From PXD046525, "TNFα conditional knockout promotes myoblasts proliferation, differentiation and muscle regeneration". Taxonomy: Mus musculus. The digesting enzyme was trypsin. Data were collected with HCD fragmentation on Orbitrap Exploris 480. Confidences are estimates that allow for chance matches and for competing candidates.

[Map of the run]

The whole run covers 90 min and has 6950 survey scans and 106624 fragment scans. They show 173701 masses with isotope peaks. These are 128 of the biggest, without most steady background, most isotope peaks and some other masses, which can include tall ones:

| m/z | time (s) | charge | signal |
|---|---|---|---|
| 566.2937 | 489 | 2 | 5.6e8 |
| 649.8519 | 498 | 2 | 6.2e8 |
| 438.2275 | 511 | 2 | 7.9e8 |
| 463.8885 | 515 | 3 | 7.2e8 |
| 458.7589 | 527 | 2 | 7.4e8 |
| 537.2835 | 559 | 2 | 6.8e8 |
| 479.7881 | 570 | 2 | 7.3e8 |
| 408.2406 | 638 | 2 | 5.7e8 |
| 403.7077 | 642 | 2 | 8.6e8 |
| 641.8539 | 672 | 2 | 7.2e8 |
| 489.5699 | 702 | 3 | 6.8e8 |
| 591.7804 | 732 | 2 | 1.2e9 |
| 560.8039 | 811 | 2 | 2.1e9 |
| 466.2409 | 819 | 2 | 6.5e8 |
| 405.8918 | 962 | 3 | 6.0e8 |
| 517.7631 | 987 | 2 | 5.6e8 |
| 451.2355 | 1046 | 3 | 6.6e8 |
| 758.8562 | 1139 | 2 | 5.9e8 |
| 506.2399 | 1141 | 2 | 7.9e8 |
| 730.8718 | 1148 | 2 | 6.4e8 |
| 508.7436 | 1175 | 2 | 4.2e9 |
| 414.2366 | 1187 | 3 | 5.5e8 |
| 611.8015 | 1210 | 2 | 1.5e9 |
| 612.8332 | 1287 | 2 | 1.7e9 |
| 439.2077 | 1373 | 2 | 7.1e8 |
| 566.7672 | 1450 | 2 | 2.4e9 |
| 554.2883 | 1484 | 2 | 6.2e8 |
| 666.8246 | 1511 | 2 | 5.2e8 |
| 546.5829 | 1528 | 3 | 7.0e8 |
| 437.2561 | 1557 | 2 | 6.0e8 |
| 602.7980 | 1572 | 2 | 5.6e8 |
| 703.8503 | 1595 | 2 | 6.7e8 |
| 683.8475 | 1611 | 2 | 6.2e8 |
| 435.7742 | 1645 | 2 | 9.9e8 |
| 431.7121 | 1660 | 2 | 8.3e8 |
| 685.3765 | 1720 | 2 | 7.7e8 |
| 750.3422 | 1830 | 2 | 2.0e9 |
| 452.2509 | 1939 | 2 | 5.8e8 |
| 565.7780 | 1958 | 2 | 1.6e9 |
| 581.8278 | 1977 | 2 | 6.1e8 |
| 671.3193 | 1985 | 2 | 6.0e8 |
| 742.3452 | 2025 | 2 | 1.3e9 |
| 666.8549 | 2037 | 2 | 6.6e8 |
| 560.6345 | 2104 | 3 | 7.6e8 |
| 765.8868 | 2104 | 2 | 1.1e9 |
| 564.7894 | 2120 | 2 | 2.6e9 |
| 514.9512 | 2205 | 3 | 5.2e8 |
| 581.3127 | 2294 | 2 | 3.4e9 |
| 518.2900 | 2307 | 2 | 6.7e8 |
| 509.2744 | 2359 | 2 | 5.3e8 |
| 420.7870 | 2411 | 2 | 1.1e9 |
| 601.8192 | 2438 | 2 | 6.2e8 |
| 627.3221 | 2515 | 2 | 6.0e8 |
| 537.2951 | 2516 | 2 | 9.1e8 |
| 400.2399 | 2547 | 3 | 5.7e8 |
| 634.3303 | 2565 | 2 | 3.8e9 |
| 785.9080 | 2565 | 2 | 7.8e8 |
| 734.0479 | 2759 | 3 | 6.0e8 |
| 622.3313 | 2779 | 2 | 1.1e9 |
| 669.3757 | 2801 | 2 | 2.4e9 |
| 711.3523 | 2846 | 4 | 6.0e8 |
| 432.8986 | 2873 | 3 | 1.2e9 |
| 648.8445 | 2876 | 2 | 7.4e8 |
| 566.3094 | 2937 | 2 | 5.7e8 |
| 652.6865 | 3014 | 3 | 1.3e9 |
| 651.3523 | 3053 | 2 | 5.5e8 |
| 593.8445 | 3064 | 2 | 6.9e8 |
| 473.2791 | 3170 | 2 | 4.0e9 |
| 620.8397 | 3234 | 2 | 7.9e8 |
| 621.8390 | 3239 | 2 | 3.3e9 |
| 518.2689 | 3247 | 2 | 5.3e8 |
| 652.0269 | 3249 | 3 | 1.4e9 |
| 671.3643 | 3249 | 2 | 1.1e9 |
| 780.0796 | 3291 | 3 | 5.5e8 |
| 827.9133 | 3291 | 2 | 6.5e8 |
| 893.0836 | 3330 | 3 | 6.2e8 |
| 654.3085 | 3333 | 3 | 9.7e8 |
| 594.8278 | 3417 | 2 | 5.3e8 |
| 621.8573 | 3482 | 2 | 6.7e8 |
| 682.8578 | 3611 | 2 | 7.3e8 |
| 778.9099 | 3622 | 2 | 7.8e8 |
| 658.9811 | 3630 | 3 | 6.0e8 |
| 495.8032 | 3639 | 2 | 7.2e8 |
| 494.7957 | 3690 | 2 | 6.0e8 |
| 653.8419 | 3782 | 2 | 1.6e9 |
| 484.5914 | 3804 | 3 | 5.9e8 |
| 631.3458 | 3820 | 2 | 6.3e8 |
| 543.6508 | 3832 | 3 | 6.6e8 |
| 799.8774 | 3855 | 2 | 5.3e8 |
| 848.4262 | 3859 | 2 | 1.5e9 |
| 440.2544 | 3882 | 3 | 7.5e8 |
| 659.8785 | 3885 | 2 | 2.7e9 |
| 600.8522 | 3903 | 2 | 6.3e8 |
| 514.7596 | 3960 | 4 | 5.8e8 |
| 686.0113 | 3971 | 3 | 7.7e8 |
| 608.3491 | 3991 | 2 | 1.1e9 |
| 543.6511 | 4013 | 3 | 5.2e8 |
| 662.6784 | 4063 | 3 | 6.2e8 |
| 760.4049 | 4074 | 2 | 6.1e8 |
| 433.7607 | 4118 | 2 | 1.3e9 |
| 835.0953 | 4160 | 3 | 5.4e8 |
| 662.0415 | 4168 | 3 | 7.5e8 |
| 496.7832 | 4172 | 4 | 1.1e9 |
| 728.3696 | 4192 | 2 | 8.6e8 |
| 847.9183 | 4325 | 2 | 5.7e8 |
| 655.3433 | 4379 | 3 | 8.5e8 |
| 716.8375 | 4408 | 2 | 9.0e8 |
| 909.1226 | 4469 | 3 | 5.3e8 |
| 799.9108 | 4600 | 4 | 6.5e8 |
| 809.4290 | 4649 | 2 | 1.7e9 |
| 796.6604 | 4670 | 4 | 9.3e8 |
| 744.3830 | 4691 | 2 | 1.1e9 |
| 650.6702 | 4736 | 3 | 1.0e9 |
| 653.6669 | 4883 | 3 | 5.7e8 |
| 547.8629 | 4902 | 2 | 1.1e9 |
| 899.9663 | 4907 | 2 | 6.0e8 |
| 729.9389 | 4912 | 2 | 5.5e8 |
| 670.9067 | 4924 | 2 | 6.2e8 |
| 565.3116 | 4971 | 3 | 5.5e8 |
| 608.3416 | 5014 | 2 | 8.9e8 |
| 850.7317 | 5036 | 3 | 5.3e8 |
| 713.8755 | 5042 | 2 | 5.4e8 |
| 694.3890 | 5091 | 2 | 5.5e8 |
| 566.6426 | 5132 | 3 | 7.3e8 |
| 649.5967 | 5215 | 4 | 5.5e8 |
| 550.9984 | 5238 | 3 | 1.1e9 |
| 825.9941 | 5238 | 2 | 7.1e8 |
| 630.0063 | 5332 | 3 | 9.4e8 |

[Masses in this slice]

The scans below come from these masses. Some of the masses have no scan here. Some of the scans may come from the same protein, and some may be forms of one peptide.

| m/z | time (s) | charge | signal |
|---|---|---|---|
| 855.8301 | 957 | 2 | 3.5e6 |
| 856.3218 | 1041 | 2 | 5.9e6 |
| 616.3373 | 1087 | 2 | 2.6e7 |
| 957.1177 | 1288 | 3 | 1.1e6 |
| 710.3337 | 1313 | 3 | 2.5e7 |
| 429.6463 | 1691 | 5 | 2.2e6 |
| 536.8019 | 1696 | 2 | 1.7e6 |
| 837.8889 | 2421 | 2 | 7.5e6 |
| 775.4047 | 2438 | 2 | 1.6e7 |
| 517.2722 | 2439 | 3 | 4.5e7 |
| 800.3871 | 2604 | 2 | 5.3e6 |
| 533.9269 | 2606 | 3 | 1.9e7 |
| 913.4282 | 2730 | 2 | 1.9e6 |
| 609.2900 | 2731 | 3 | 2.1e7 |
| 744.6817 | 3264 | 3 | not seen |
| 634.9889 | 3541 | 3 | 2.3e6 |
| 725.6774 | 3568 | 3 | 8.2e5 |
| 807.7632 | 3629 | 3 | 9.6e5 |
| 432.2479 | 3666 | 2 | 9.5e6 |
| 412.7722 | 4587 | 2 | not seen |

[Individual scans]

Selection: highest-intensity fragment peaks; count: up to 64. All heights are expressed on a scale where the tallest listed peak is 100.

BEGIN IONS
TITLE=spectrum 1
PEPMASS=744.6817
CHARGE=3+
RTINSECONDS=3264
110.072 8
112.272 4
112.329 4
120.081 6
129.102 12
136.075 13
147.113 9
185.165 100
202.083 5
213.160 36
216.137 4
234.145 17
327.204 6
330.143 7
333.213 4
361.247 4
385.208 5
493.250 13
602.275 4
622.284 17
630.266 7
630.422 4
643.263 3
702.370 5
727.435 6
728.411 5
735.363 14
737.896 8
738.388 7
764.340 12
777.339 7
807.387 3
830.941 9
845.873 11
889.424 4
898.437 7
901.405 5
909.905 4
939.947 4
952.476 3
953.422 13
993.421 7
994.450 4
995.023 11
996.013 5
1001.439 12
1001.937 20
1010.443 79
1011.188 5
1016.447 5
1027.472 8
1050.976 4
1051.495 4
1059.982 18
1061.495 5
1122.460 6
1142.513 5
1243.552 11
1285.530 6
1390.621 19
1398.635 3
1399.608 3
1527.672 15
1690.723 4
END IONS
Ion assignments:
m/z 110.072: immonium H
m/z 120.081: immonium F
m/z 129.102: y1-H2O
m/z 136.075: immonium Y
m/z 147.113: y1
m/z 185.165: a2
m/z 202.083: int. NS
m/z 213.160: b2
m/z 216.137: y2-H2O
m/z 234.145: y2
m/z 327.204: b3
m/z 330.143: int. NSQ
m/z 333.213: y3
m/z 493.250: y4
m/z 622.284: y5
m/z 735.363: y6
m/z 764.340: y12++
m/z 845.873: y13++
m/z 898.437: y7
m/z 901.405: y14-NH3++
m/z 909.905: y14++
m/z 953.422: y15++
m/z 1001.439: y16-H2O++
m/z 1001.937: y16-NH3++
m/z 1010.443: y16++
m/z 1027.472: y8
m/z 1050.976: y17-H2O++
m/z 1059.982: y17++
m/z 1142.513: y9
m/z 1243.552: y10
m/z 1390.621: y11
m/z 1527.672: y12
m/z 1690.723: y13
Possible sequences:
1) LVNSQYHFTDEYLEC[Carbamidomethyl]VSK (99%)

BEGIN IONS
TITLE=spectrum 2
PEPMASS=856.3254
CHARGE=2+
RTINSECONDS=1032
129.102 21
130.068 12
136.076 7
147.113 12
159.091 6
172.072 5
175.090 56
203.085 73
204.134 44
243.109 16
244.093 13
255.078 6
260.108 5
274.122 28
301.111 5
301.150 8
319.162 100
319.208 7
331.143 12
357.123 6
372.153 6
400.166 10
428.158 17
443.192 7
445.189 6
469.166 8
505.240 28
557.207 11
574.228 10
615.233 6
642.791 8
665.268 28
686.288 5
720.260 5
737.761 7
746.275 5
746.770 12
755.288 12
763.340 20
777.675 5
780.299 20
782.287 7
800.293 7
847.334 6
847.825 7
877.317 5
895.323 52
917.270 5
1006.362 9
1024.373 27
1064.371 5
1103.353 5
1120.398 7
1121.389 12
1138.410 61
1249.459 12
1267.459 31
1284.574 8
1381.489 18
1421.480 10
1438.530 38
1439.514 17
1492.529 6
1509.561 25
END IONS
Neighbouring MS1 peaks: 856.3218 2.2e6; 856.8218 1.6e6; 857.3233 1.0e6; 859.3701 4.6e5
Ion assignments:
m/z 129.102: y1-H2O
m/z 147.113: y1
m/z 159.091: immonium W
m/z 172.072: int. GN
m/z 175.090: a2
m/z 203.085: b2
m/z 204.134: y2
m/z 243.109: int. AGN
m/z 244.093: int. NE
m/z 274.122: b3
m/z 301.150: y3-H2O
m/z 319.162: y3
m/z 331.143: b4
m/z 372.153: int. AGNE
m/z 428.158: b5-NH3
m/z 445.189: b5
m/z 505.240: y4
m/z 557.207: b6-NH3
m/z 574.228: b6
m/z 665.268: y5
m/z 746.275: y13-H2O++
m/z 746.770: y13-NH3++
m/z 755.288: y13++
m/z 780.299: y6
m/z 782.287: y14-NH3++
m/z 800.293: b8-NH3
m/z 877.317: y7-H2O
m/z 895.323: y7
m/z 1006.362: y8-H2O
m/z 1024.373: y8
m/z 1120.398: y9-H2O
m/z 1121.389: y9-NH3
m/z 1138.410: y9
m/z 1249.459: y10-H2O
m/z 1267.459: y10
m/z 1381.489: y11
m/z 1421.480: y12-NH3
m/z 1438.530: y12
m/z 1492.529: y13-NH3
m/z 1509.561: y13
Possible sequences:
1) MAAGNENEDDC[Carbamidomethyl]WN[Deamidated]GK (99%)

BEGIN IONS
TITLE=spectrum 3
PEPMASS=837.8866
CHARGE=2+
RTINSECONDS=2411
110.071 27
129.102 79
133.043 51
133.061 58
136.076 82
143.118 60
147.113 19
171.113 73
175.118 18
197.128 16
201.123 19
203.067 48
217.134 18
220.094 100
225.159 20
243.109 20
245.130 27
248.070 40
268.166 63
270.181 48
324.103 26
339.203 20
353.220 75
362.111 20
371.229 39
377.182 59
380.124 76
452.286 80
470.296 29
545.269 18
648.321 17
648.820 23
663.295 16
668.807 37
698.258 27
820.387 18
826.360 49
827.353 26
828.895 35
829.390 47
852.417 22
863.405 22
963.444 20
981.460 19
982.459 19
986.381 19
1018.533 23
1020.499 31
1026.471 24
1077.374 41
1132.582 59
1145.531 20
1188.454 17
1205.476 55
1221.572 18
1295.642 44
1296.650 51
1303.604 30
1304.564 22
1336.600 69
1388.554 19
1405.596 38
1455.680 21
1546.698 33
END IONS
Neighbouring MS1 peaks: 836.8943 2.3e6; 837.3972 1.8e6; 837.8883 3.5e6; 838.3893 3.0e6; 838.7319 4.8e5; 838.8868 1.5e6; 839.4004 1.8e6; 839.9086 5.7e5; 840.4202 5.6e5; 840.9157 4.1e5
Ion assignments:
m/z 133.043: immonium C(cam)
m/z 133.061: y1
m/z 136.076: immonium Y
m/z 143.118: a2
m/z 171.113: b2
m/z 201.123: int. VT
m/z 203.067: y2-NH3
m/z 220.094: y2
m/z 248.070: int. C[Carbamidomethyl]S
m/z 270.181: b3
m/z 324.103: int. C[Carbamidomethyl]Y
m/z 353.220: b4-H2O
m/z 362.111: y3-H2O
m/z 371.229: b4
m/z 380.124: y3
m/z 452.286: b5-H2O
m/z 470.296: b5
m/z 648.321: b11++
m/z 648.820: b11++ isotope
m/z 698.258: int. PC[Carbamidomethyl]YNY
m/z 1018.533: b9
m/z 1077.374: y8
m/z 1132.582: b10
m/z 1188.454: y9-NH3
m/z 1205.476: y9
m/z 1295.642: b11
m/z 1296.650: b11 isotope
m/z 1388.554: y11-NH3
m/z 1405.596: y11
m/z 1455.680: b12
Possible sequences:
1) GLVTVKPC[Carbamidomethyl]YNYC[Carbamidomethyl]SN (99%)

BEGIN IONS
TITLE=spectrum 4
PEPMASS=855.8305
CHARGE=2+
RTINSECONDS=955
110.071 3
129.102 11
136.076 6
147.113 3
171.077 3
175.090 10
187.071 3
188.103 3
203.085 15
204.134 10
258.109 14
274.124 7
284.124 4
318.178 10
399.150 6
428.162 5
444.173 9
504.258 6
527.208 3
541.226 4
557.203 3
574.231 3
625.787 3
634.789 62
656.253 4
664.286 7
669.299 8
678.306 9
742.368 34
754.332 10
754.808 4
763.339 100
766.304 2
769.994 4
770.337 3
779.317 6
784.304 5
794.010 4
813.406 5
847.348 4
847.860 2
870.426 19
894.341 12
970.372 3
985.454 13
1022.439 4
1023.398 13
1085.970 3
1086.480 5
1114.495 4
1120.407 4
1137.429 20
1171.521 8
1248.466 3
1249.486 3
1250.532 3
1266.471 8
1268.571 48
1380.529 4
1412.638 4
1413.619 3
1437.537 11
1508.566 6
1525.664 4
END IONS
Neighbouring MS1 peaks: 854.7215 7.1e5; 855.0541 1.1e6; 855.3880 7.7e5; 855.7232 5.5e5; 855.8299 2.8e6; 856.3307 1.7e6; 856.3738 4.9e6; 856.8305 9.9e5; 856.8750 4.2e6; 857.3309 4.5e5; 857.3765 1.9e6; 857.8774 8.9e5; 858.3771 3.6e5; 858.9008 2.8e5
Compared with scan 2, the neutral mass is about 0.99 Da lighter. Recurring here: that scan's b2, b3, b6, y1 and y2. Shifted by that mass: that scan's y3 to 318.178, y4 to 504.258, y5 to 664.286, y6 to 779.317, y7 to 894.341.
Ion assignments:
m/z 129.102: y1-H2O
m/z 147.113: y1
m/z 175.090: a2
m/z 203.085: b2
m/z 204.134: y2
m/z 274.124: b3
m/z 318.178: y3
m/z 428.162: b5-NH3
m/z 504.258: y4
m/z 557.203: b6-NH3
m/z 574.231: b6
m/z 664.286: y5
m/z 779.317: y6
m/z 894.341: y7
m/z 1120.407: y9-NH3
m/z 1137.429: y9
m/z 1248.466: y10-H2O
m/z 1266.471: y10
m/z 1437.537: y12
m/z 1508.566: y13
Possible sequences:
1) MAAGNENEDDC[Carbamidomethyl]WNGK (99%)

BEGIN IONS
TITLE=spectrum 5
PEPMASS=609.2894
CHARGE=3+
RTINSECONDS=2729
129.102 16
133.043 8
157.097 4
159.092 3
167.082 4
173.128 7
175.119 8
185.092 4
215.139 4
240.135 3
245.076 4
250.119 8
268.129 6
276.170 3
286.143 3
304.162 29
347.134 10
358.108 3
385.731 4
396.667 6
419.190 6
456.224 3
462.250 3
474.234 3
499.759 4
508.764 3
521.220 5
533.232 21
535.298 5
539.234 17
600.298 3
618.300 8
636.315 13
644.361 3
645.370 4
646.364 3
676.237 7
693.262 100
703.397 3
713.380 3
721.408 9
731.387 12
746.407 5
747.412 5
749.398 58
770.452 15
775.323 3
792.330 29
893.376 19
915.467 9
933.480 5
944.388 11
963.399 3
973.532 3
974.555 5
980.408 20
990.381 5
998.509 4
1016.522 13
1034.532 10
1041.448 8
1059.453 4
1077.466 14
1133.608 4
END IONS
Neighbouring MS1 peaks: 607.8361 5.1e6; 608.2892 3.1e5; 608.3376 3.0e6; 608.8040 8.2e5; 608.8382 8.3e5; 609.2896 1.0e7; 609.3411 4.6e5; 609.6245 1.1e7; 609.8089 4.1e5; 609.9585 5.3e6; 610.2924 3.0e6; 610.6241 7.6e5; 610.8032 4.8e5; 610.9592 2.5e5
Ion assignments:
m/z 133.043: immonium C(cam)
m/z 157.097: int. PS-CO
m/z 159.092: immonium W
m/z 167.082: int. PS-H2O
m/z 175.119: y1
m/z 185.092: int. PS
m/z 245.076: int. DE
m/z 276.170: b2
m/z 304.162: y2
m/z 347.134: y5++
m/z 396.667: y6++
m/z 419.190: y3
m/z 462.250: b3
m/z 474.234: int. WSSL
m/z 508.764: b9-H2O++
m/z 533.232: y4
m/z 539.234: y9++
m/z 618.300: b5-H2O
m/z 636.315: b5
m/z 676.237: y5-NH3
m/z 693.262: y5
m/z 721.408: a6
m/z 731.387: b6-H2O
m/z 749.398: b6
m/z 792.330: y6
m/z 893.376: y7
m/z 915.467: b8-H2O
m/z 933.480: b8
m/z 980.408: y8
m/z 1016.522: b9-H2O
m/z 1034.532: b9
m/z 1059.453: y9-H2O
m/z 1077.466: y9
m/z 1133.608: b10
Possible sequences:
1) KFWSSLPSTVC[Carbamidomethyl]NDER (99%)

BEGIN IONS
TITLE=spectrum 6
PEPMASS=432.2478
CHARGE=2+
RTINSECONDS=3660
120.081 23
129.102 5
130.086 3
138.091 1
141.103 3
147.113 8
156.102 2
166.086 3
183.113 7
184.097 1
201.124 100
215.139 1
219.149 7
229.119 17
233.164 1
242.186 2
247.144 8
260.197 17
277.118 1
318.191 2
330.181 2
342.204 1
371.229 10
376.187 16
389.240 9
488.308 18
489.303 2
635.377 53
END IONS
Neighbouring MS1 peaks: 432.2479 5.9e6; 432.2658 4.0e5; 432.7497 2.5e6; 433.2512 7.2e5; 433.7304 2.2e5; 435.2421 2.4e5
Ion assignments:
m/z 120.081: immonium F
m/z 129.102: y1-H2O
m/z 130.086: y1-NH3
m/z 147.113: y1
m/z 201.124: a2
m/z 219.149: int. FV-CO
m/z 229.119: b2
m/z 242.186: y2-H2O
m/z 247.144: int. FV
m/z 260.197: y2
m/z 318.191: y5++
m/z 342.204: int. VEL
m/z 371.229: y3-H2O
m/z 376.187: b3
m/z 389.240: y3
m/z 488.308: y4
m/z 635.377: y5
Possible sequences:
1) DLFVELK (99%)

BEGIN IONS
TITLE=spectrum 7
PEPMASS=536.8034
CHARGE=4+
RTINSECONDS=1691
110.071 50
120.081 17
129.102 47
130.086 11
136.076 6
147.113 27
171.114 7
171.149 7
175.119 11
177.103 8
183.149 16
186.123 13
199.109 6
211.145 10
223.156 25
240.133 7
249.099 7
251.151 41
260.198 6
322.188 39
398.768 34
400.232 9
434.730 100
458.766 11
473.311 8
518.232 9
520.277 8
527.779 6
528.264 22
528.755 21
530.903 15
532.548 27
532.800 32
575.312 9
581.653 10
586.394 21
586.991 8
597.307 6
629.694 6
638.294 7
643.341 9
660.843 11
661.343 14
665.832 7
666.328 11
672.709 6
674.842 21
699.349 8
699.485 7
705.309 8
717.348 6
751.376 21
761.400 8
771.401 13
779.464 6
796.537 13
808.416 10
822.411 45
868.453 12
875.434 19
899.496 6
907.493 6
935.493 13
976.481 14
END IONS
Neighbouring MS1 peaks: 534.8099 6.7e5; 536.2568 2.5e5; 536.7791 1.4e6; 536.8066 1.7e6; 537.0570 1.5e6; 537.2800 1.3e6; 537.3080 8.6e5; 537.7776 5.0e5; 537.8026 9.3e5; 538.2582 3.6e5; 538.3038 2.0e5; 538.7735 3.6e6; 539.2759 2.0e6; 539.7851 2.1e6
Ion assignments:
m/z 110.071: immonium H
m/z 120.081: immonium F
m/z 129.102: y1-H2O
m/z 130.086: y1-NH3
m/z 147.113: y1
m/z 240.133: b2-H2O
m/z 260.198: y2
m/z 398.768: y8++
m/z 473.311: y5
m/z 520.277: b13+++
m/z 532.548: p-NH3++++
m/z 532.800: p-NH3++++ isotope
m/z 581.653: b15+++
m/z 586.394: y6
m/z 586.991: y16+++
m/z 597.307: b10-H2O++
m/z 629.694: y17+++
m/z 665.832: b11-H2O++
m/z 666.328: b11-NH3++
m/z 672.709: y18+++
m/z 674.842: b11++
m/z 699.485: y7
m/z 771.401: b13-NH3++
m/z 796.537: y8
m/z 907.493: b16++
Possible sequences:
1) KEKPQQHSFTHPLLAAALK (99%)

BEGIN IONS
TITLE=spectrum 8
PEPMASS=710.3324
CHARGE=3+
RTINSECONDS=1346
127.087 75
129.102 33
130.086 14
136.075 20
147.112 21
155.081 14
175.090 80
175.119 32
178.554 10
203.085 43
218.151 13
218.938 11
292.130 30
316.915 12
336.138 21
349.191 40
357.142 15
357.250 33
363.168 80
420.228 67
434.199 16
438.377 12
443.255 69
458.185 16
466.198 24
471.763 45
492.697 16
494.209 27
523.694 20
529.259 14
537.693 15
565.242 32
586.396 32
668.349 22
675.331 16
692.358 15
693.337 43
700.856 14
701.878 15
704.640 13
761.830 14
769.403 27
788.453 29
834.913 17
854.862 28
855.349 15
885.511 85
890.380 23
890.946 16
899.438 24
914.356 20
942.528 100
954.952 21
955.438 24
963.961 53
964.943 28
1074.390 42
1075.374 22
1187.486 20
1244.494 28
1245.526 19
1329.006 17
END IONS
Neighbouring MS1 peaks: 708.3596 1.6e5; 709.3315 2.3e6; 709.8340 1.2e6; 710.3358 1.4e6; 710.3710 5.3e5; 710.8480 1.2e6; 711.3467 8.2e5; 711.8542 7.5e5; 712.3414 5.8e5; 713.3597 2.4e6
Ion assignments:
m/z 127.087: int. GP-CO
m/z 129.102: y1-H2O
m/z 130.086: y1-NH3
m/z 147.112: y1
m/z 155.081: int. GP
m/z 175.090: a2
m/z 203.085: b2
m/z 357.142: int. GPSD
m/z 357.250: y3
m/z 443.255: y8++
m/z 471.763: y9++
m/z 529.259: int. PSDTK
m/z 537.693: b9++
m/z 586.396: y5
m/z 692.358: y13-NH3++
m/z 700.856: y13++
m/z 769.403: y14++
m/z 788.453: y7
m/z 834.913: y15++
m/z 885.511: y8
m/z 899.438: y16++
m/z 914.356: b8
m/z 942.528: y9
m/z 954.952: y17-H2O++
m/z 955.438: y17-NH3++
m/z 963.961: y17++
m/z 1074.390: b9
m/z 1187.486: b10
m/z 1244.494: b11
Possible sequences:
1) AMEEMHGQC[Carbamidomethyl]LGPSDTKPIK (99%)

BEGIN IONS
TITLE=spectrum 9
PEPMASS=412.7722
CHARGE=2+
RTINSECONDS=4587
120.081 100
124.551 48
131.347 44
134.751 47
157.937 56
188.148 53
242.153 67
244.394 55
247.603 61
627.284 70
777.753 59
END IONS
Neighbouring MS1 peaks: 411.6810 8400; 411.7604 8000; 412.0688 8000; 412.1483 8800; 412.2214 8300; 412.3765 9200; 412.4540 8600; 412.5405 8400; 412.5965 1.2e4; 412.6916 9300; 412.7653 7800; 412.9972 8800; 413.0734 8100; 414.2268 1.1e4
Ion assignments: no ion series assigned
Possible sequences: not identified

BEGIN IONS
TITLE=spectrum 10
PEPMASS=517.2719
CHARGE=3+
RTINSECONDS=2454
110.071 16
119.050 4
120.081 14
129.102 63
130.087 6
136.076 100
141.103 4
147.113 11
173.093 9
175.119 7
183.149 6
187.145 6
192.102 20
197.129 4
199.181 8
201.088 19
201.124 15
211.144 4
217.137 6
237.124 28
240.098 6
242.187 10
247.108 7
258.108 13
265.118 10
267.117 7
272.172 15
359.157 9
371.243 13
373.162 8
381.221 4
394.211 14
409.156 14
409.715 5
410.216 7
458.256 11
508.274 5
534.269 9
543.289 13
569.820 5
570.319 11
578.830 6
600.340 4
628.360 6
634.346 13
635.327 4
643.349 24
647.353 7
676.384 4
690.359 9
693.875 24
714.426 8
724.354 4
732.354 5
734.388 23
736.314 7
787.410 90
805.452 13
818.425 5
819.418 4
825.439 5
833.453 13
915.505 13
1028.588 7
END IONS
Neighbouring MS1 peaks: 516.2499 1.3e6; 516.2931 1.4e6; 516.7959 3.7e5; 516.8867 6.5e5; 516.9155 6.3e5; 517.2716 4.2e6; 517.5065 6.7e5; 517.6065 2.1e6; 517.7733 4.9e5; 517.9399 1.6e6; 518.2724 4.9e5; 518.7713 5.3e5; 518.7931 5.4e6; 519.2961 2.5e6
Ion assignments:
m/z 120.081: immonium F
m/z 136.076: immonium Y
m/z 175.119: y1
m/z 197.129: int. VP
m/z 237.124: a2
m/z 240.098: int. EQ-H2O
m/z 242.187: int. LK
m/z 247.108: b2-H2O
m/z 258.108: int. EQ
m/z 265.118: b2
m/z 272.172: y2
m/z 359.157: int. TEQ
m/z 371.243: y3
m/z 394.211: y7++
m/z 458.256: y8++
m/z 543.289: y5
m/z 569.820: y10-H2O++
m/z 570.319: y10-NH3++
m/z 578.830: y10++
m/z 634.346: y11-H2O++
m/z 643.349: y11++
m/z 690.359: y6
m/z 693.875: y12++
m/z 787.410: y7
m/z 915.505: y8
m/z 1028.588: y9
Possible sequences:
1) YTEQLKPFGDVPR (99%)

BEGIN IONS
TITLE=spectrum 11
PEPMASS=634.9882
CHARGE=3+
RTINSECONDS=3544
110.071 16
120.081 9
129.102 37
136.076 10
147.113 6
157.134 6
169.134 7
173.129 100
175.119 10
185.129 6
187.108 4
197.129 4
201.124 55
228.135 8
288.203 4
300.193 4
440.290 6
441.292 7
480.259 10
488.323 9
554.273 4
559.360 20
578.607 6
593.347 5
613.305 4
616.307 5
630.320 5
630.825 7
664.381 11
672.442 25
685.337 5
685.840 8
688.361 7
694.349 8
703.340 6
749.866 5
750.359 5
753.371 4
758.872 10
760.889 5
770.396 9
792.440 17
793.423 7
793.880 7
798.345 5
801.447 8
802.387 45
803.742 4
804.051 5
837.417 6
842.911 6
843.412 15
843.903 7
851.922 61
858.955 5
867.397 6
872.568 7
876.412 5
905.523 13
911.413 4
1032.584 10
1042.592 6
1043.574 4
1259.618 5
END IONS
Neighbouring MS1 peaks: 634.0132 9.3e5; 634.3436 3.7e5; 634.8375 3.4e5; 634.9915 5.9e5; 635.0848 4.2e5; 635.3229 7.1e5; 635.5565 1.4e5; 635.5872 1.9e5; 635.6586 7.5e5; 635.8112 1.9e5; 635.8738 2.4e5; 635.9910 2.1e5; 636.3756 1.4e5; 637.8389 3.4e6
Ion assignments:
m/z 110.071: immonium H
m/z 120.081: immonium F
m/z 157.134: int. AI-CO
m/z 173.129: a2
m/z 175.119: y1
m/z 185.129: int. AI
m/z 187.108: int. VS
m/z 201.124: b2
m/z 300.193: b3
m/z 480.259: y4
m/z 593.347: y5
m/z 630.320: y11++
m/z 630.825: y11++ isotope
m/z 664.381: y6
m/z 685.840: y12-NH3++
m/z 694.349: y12++
m/z 749.866: y13-H2O++
m/z 750.359: y13-NH3++
m/z 758.872: y13++
m/z 792.440: y7
m/z 793.880: y14-NH3++
m/z 802.387: y14++
m/z 842.911: y15-H2O++
m/z 843.412: y15-NH3++
m/z 851.922: y15++
m/z 905.523: y8
m/z 1042.592: y9
Possible sequences:
1) TVVSEQCNHLQAIFASR (99%)

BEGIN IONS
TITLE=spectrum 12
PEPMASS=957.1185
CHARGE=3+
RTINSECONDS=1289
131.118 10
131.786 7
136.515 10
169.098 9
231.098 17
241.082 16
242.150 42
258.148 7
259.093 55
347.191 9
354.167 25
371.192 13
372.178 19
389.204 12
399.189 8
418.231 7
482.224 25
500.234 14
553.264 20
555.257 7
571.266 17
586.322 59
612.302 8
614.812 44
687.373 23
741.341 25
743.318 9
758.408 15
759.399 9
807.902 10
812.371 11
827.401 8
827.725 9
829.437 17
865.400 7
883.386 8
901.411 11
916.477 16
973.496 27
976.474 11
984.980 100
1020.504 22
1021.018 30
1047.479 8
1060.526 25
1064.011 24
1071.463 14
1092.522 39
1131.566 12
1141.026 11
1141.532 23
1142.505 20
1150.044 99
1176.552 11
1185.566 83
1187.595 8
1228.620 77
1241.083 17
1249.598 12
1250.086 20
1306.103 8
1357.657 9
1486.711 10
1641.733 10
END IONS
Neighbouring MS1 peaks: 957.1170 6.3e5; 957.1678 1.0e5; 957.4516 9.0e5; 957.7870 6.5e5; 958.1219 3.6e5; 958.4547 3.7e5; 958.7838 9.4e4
Ion assignments:
m/z 169.098: int. AP
m/z 231.098: a2
m/z 241.082: b2-H2O
m/z 242.150: int. LQ
m/z 258.148: y2-H2O
m/z 259.093: b2
m/z 347.191: y3
m/z 354.167: b3-H2O
m/z 371.192: y8-NH3++
m/z 372.178: b3
m/z 418.231: y4
m/z 482.224: b4-H2O
m/z 500.234: b4
m/z 553.264: b5-H2O
m/z 571.266: b5
m/z 586.322: y6
m/z 612.302: int. PAADKE
m/z 614.812: y14++
m/z 687.373: y7
m/z 743.318: b7
m/z 758.408: y8
m/z 807.902: y17++
m/z 812.371: b16-H2O++
m/z 829.437: y9
m/z 865.400: y18++
m/z 883.386: b9-H2O
m/z 916.477: y10
m/z 973.496: y11
m/z 976.474: y21-NH3++
m/z 984.980: y21++
m/z 1020.504: y22++
m/z 1047.479: b22-H2O++
m/z 1060.526: y12
m/z 1064.011: y23++
m/z 1092.522: y24++
m/z 1131.566: y13
m/z 1141.026: y25-H2O++
m/z 1141.532: y25-NH3++
m/z 1142.505: b24++
m/z 1150.044: y25++
m/z 1176.552: y26-H2O++
m/z 1185.566: y26++
m/z 1228.620: y14
m/z 1241.083: y27-NH3++
m/z 1249.598: y27++
m/z 1306.103: y28++
m/z 1357.657: y15
m/z 1486.711: y16
m/z 1641.733: b16
Possible sequences:
1) EELQAN[Deamidated]GSAPAADKEEPASGSAATPAAAEK (99%)

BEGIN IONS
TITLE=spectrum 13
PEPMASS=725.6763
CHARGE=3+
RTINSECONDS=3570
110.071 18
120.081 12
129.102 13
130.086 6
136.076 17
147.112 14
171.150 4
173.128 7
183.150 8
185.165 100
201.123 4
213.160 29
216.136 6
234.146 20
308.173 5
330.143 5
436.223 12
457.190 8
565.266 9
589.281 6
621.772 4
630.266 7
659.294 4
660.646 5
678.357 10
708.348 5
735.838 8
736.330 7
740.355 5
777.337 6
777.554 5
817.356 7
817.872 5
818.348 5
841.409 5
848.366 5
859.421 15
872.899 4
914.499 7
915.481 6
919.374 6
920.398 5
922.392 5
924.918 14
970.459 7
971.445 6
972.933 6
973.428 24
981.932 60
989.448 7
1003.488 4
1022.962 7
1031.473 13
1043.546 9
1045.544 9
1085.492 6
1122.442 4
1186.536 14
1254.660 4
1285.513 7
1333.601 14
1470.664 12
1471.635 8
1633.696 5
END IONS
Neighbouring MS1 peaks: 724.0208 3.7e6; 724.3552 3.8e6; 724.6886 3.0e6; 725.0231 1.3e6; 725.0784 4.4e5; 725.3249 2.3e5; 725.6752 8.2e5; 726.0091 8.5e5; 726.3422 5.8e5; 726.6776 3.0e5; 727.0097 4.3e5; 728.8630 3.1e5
Compared with scan 1, the neutral mass is about 57.02 Da lighter. Shared peaks include that scan's b2, y1 and y2. Moved by the same mass: that scan's y4 to 436.223, y5 to 565.266, y6 to 678.357, y7 to 841.409, y8 to 970.459.
Ion assignments:
m/z 110.071: immonium H
m/z 120.081: immonium F
m/z 129.102: y1-H2O
m/z 130.086: y1-NH3
m/z 136.076: immonium Y
m/z 147.112: y1
m/z 185.165: a2
m/z 213.160: b2
m/z 216.136: y2-H2O
m/z 234.146: y2
m/z 330.143: int. NSQ
m/z 436.223: y4
m/z 565.266: y5
m/z 659.294: b11-NH3++
m/z 678.357: y6
m/z 735.838: y12++
m/z 817.356: y13++
m/z 841.409: y7
m/z 924.918: y15++
m/z 970.459: y8
m/z 971.445: b16++
m/z 972.933: y16-H2O++
m/z 973.428: y16-NH3++
m/z 981.932: y16++
m/z 1022.962: y17-NH3++
m/z 1031.473: y17++
m/z 1085.492: y9
m/z 1186.536: y10
m/z 1333.601: y11
m/z 1470.664: y12
m/z 1633.696: y13
Possible sequences:
1) LVNSQYHFTDEYLECVSK (99%)

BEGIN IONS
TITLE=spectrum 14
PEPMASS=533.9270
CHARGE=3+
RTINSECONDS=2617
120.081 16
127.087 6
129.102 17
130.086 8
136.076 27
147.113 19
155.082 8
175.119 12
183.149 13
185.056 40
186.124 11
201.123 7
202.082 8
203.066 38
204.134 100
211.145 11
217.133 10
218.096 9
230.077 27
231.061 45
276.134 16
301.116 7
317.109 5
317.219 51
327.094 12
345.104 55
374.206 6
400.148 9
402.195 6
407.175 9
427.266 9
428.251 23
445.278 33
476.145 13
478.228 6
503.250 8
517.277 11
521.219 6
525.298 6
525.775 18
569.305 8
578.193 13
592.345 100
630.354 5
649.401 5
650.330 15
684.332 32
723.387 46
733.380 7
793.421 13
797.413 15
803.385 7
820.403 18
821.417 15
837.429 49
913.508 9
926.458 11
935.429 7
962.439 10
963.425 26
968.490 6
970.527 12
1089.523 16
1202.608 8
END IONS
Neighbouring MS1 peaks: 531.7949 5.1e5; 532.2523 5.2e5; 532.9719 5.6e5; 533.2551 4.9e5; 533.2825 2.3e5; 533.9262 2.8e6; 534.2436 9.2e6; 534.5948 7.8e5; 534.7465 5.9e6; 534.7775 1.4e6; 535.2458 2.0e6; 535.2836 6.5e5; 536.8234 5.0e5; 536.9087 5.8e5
Ion assignments:
m/z 129.102: y1-H2O
m/z 130.086: y1-NH3
m/z 136.076: immonium Y
m/z 147.113: y1
m/z 202.082: a2
m/z 230.077: b2
m/z 301.116: b3
m/z 569.305: y5
m/z 650.330: y11++
m/z 684.332: y6
m/z 797.413: y7
m/z 926.458: y8
m/z 1089.523: y9
m/z 1202.608: y10
Possible sequences:
1) NDAPLYEIN[Deamidated]GDHLK (99%)

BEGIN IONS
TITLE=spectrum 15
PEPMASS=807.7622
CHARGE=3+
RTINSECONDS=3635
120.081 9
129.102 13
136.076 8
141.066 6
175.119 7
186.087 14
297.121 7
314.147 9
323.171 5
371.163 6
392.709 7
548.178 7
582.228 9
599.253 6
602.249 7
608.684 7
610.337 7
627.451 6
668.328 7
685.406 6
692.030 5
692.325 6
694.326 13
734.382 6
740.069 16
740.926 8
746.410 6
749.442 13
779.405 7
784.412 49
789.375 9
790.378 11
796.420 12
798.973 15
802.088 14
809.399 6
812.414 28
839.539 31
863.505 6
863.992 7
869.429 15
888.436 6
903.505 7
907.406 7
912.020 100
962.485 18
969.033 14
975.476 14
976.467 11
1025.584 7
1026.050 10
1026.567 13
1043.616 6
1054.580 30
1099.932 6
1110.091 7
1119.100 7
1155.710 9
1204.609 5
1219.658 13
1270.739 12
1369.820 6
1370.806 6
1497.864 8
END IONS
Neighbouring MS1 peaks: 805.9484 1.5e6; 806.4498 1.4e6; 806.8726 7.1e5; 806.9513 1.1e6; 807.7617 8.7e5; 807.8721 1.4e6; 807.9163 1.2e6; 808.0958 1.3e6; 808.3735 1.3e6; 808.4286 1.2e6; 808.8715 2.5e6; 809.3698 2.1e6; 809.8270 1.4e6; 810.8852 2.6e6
Ion assignments:
m/z 175.119: y1
m/z 186.087: b2
m/z 297.121: b3-NH3
m/z 314.147: b3
m/z 371.163: b4
m/z 582.228: b6-NH3
m/z 599.253: b6
m/z 627.451: y5
m/z 668.328: int. PEVQVD
m/z 685.406: y12++
m/z 740.926: y13-NH3++
m/z 749.442: y13++
m/z 798.973: y14++
m/z 802.088: p-NH3+++
m/z 839.539: y7
m/z 863.505: y15++
m/z 903.505: y16-NH3++
m/z 907.406: b9-NH3
m/z 912.020: y16++
m/z 969.033: y17++
m/z 1026.050: y18++
m/z 1054.580: y19++
m/z 1110.091: y20-NH3++
m/z 1155.710: y10
m/z 1270.739: y11
m/z 1369.820: y12
m/z 1497.864: y13
Possible sequences:
1) ANQGNNPEVQVDTSKPDILILR (99%)

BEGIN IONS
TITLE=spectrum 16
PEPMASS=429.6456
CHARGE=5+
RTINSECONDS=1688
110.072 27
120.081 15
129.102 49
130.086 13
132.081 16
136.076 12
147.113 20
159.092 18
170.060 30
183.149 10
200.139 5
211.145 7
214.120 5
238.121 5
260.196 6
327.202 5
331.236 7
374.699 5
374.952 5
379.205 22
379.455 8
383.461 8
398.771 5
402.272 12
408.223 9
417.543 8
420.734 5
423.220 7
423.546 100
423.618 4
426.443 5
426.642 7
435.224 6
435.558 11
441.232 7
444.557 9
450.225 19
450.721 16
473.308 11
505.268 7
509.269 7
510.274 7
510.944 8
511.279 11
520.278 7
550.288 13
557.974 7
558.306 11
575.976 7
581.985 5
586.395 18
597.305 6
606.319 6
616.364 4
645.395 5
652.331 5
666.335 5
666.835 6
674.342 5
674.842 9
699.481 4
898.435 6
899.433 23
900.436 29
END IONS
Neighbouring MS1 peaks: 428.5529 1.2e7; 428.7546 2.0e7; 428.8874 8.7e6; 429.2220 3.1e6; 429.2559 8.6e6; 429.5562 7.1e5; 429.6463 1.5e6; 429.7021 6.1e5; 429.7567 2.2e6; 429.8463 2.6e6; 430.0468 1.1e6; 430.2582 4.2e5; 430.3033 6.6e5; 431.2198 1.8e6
Same neutral mass as scan 7, at another charge and at about the same time. Recurring here: that scan's b11++, b13+++, y1, y2, y5, y6, y7 and y8++.
Ion assignments:
m/z 110.072: immonium H
m/z 120.081: immonium F
m/z 129.102: y1-H2O
m/z 130.086: y1-NH3
m/z 147.113: y1
m/z 214.120: int. AAA
m/z 260.196: y2
m/z 327.202: int. LAAA
m/z 331.236: y3
m/z 398.771: y8++
m/z 402.272: y4
m/z 450.225: b11+++
m/z 473.308: y5
m/z 520.278: b13+++
m/z 557.974: b14+++
m/z 558.306: b14+++ isotope
m/z 586.395: y6
m/z 597.305: b10-H2O++
m/z 606.319: b10++
m/z 666.335: b11-NH3++
m/z 666.835: b11-NH3++ isotope
m/z 674.842: b11++
m/z 699.481: y7
Possible sequences:
1) KEKPQQHSFTHPLLAAALK (99%)

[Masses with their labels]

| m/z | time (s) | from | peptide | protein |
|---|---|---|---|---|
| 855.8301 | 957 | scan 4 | MAAGNENEDDC[Carbamidomethyl]WNGK | Gpc4 |
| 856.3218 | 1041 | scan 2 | MAAGNENEDDC[Carbamidomethyl]WN[Deamidated]GK | Gpc4 |
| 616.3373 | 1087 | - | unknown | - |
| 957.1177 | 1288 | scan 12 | EELQAN[Deamidated]GSAPAADKEEPASGSAATPAAAEK | Marcks |
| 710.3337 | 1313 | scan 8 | AMEEMHGQC[Carbamidomethyl]LGPSDTKPIK | Rbm45 |
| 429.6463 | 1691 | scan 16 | KEKPQQHSFTHPLLAAALK | Tbl2 |
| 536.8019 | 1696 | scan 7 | KEKPQQHSFTHPLLAAALK | Tbl2 |
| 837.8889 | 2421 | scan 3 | GLVTVKPC[Carbamidomethyl]YNYC[Carbamidomethyl]SN | Gpc4 |
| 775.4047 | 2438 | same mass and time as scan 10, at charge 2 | YTEQLKPFGDVPR | Gpc4 |
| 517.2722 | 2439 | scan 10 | YTEQLKPFGDVPR | Gpc4 |
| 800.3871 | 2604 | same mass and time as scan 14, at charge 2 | NDAPLYEIN[Deamidated]GDHLK | Gpc4 |
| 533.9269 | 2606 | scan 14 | NDAPLYEIN[Deamidated]GDHLK | Gpc4 |
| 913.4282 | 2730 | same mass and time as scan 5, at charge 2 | KFWSSLPSTVC[Carbamidomethyl]NDER | Gpc4 |
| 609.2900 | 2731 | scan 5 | KFWSSLPSTVC[Carbamidomethyl]NDER | Gpc4 |
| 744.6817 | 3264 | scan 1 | LVNSQYHFTDEYLEC[Carbamidomethyl]VSK | Gpc4 |
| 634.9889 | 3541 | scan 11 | TVVSEQCNHLQAIFASR | Gpc4 |
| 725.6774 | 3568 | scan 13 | LVNSQYHFTDEYLECVSK | Gpc4 |
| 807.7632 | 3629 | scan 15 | ANQGNNPEVQVDTSKPDILILR | Gpc4 |
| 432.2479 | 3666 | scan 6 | DLFVELK | Gpc4 |
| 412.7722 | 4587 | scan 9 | unknown | - |

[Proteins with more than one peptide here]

- Scans 1, 2, 3, 4, 5, 6, 10, 11, 13, 14 and 15: 9 peptides of Glypican-4 (Gpc4, P51655). These scans cover residues 45-58, 85-101, 141-147, 175-205, 259-272, 398-427 and 442-463 of its 557 residues.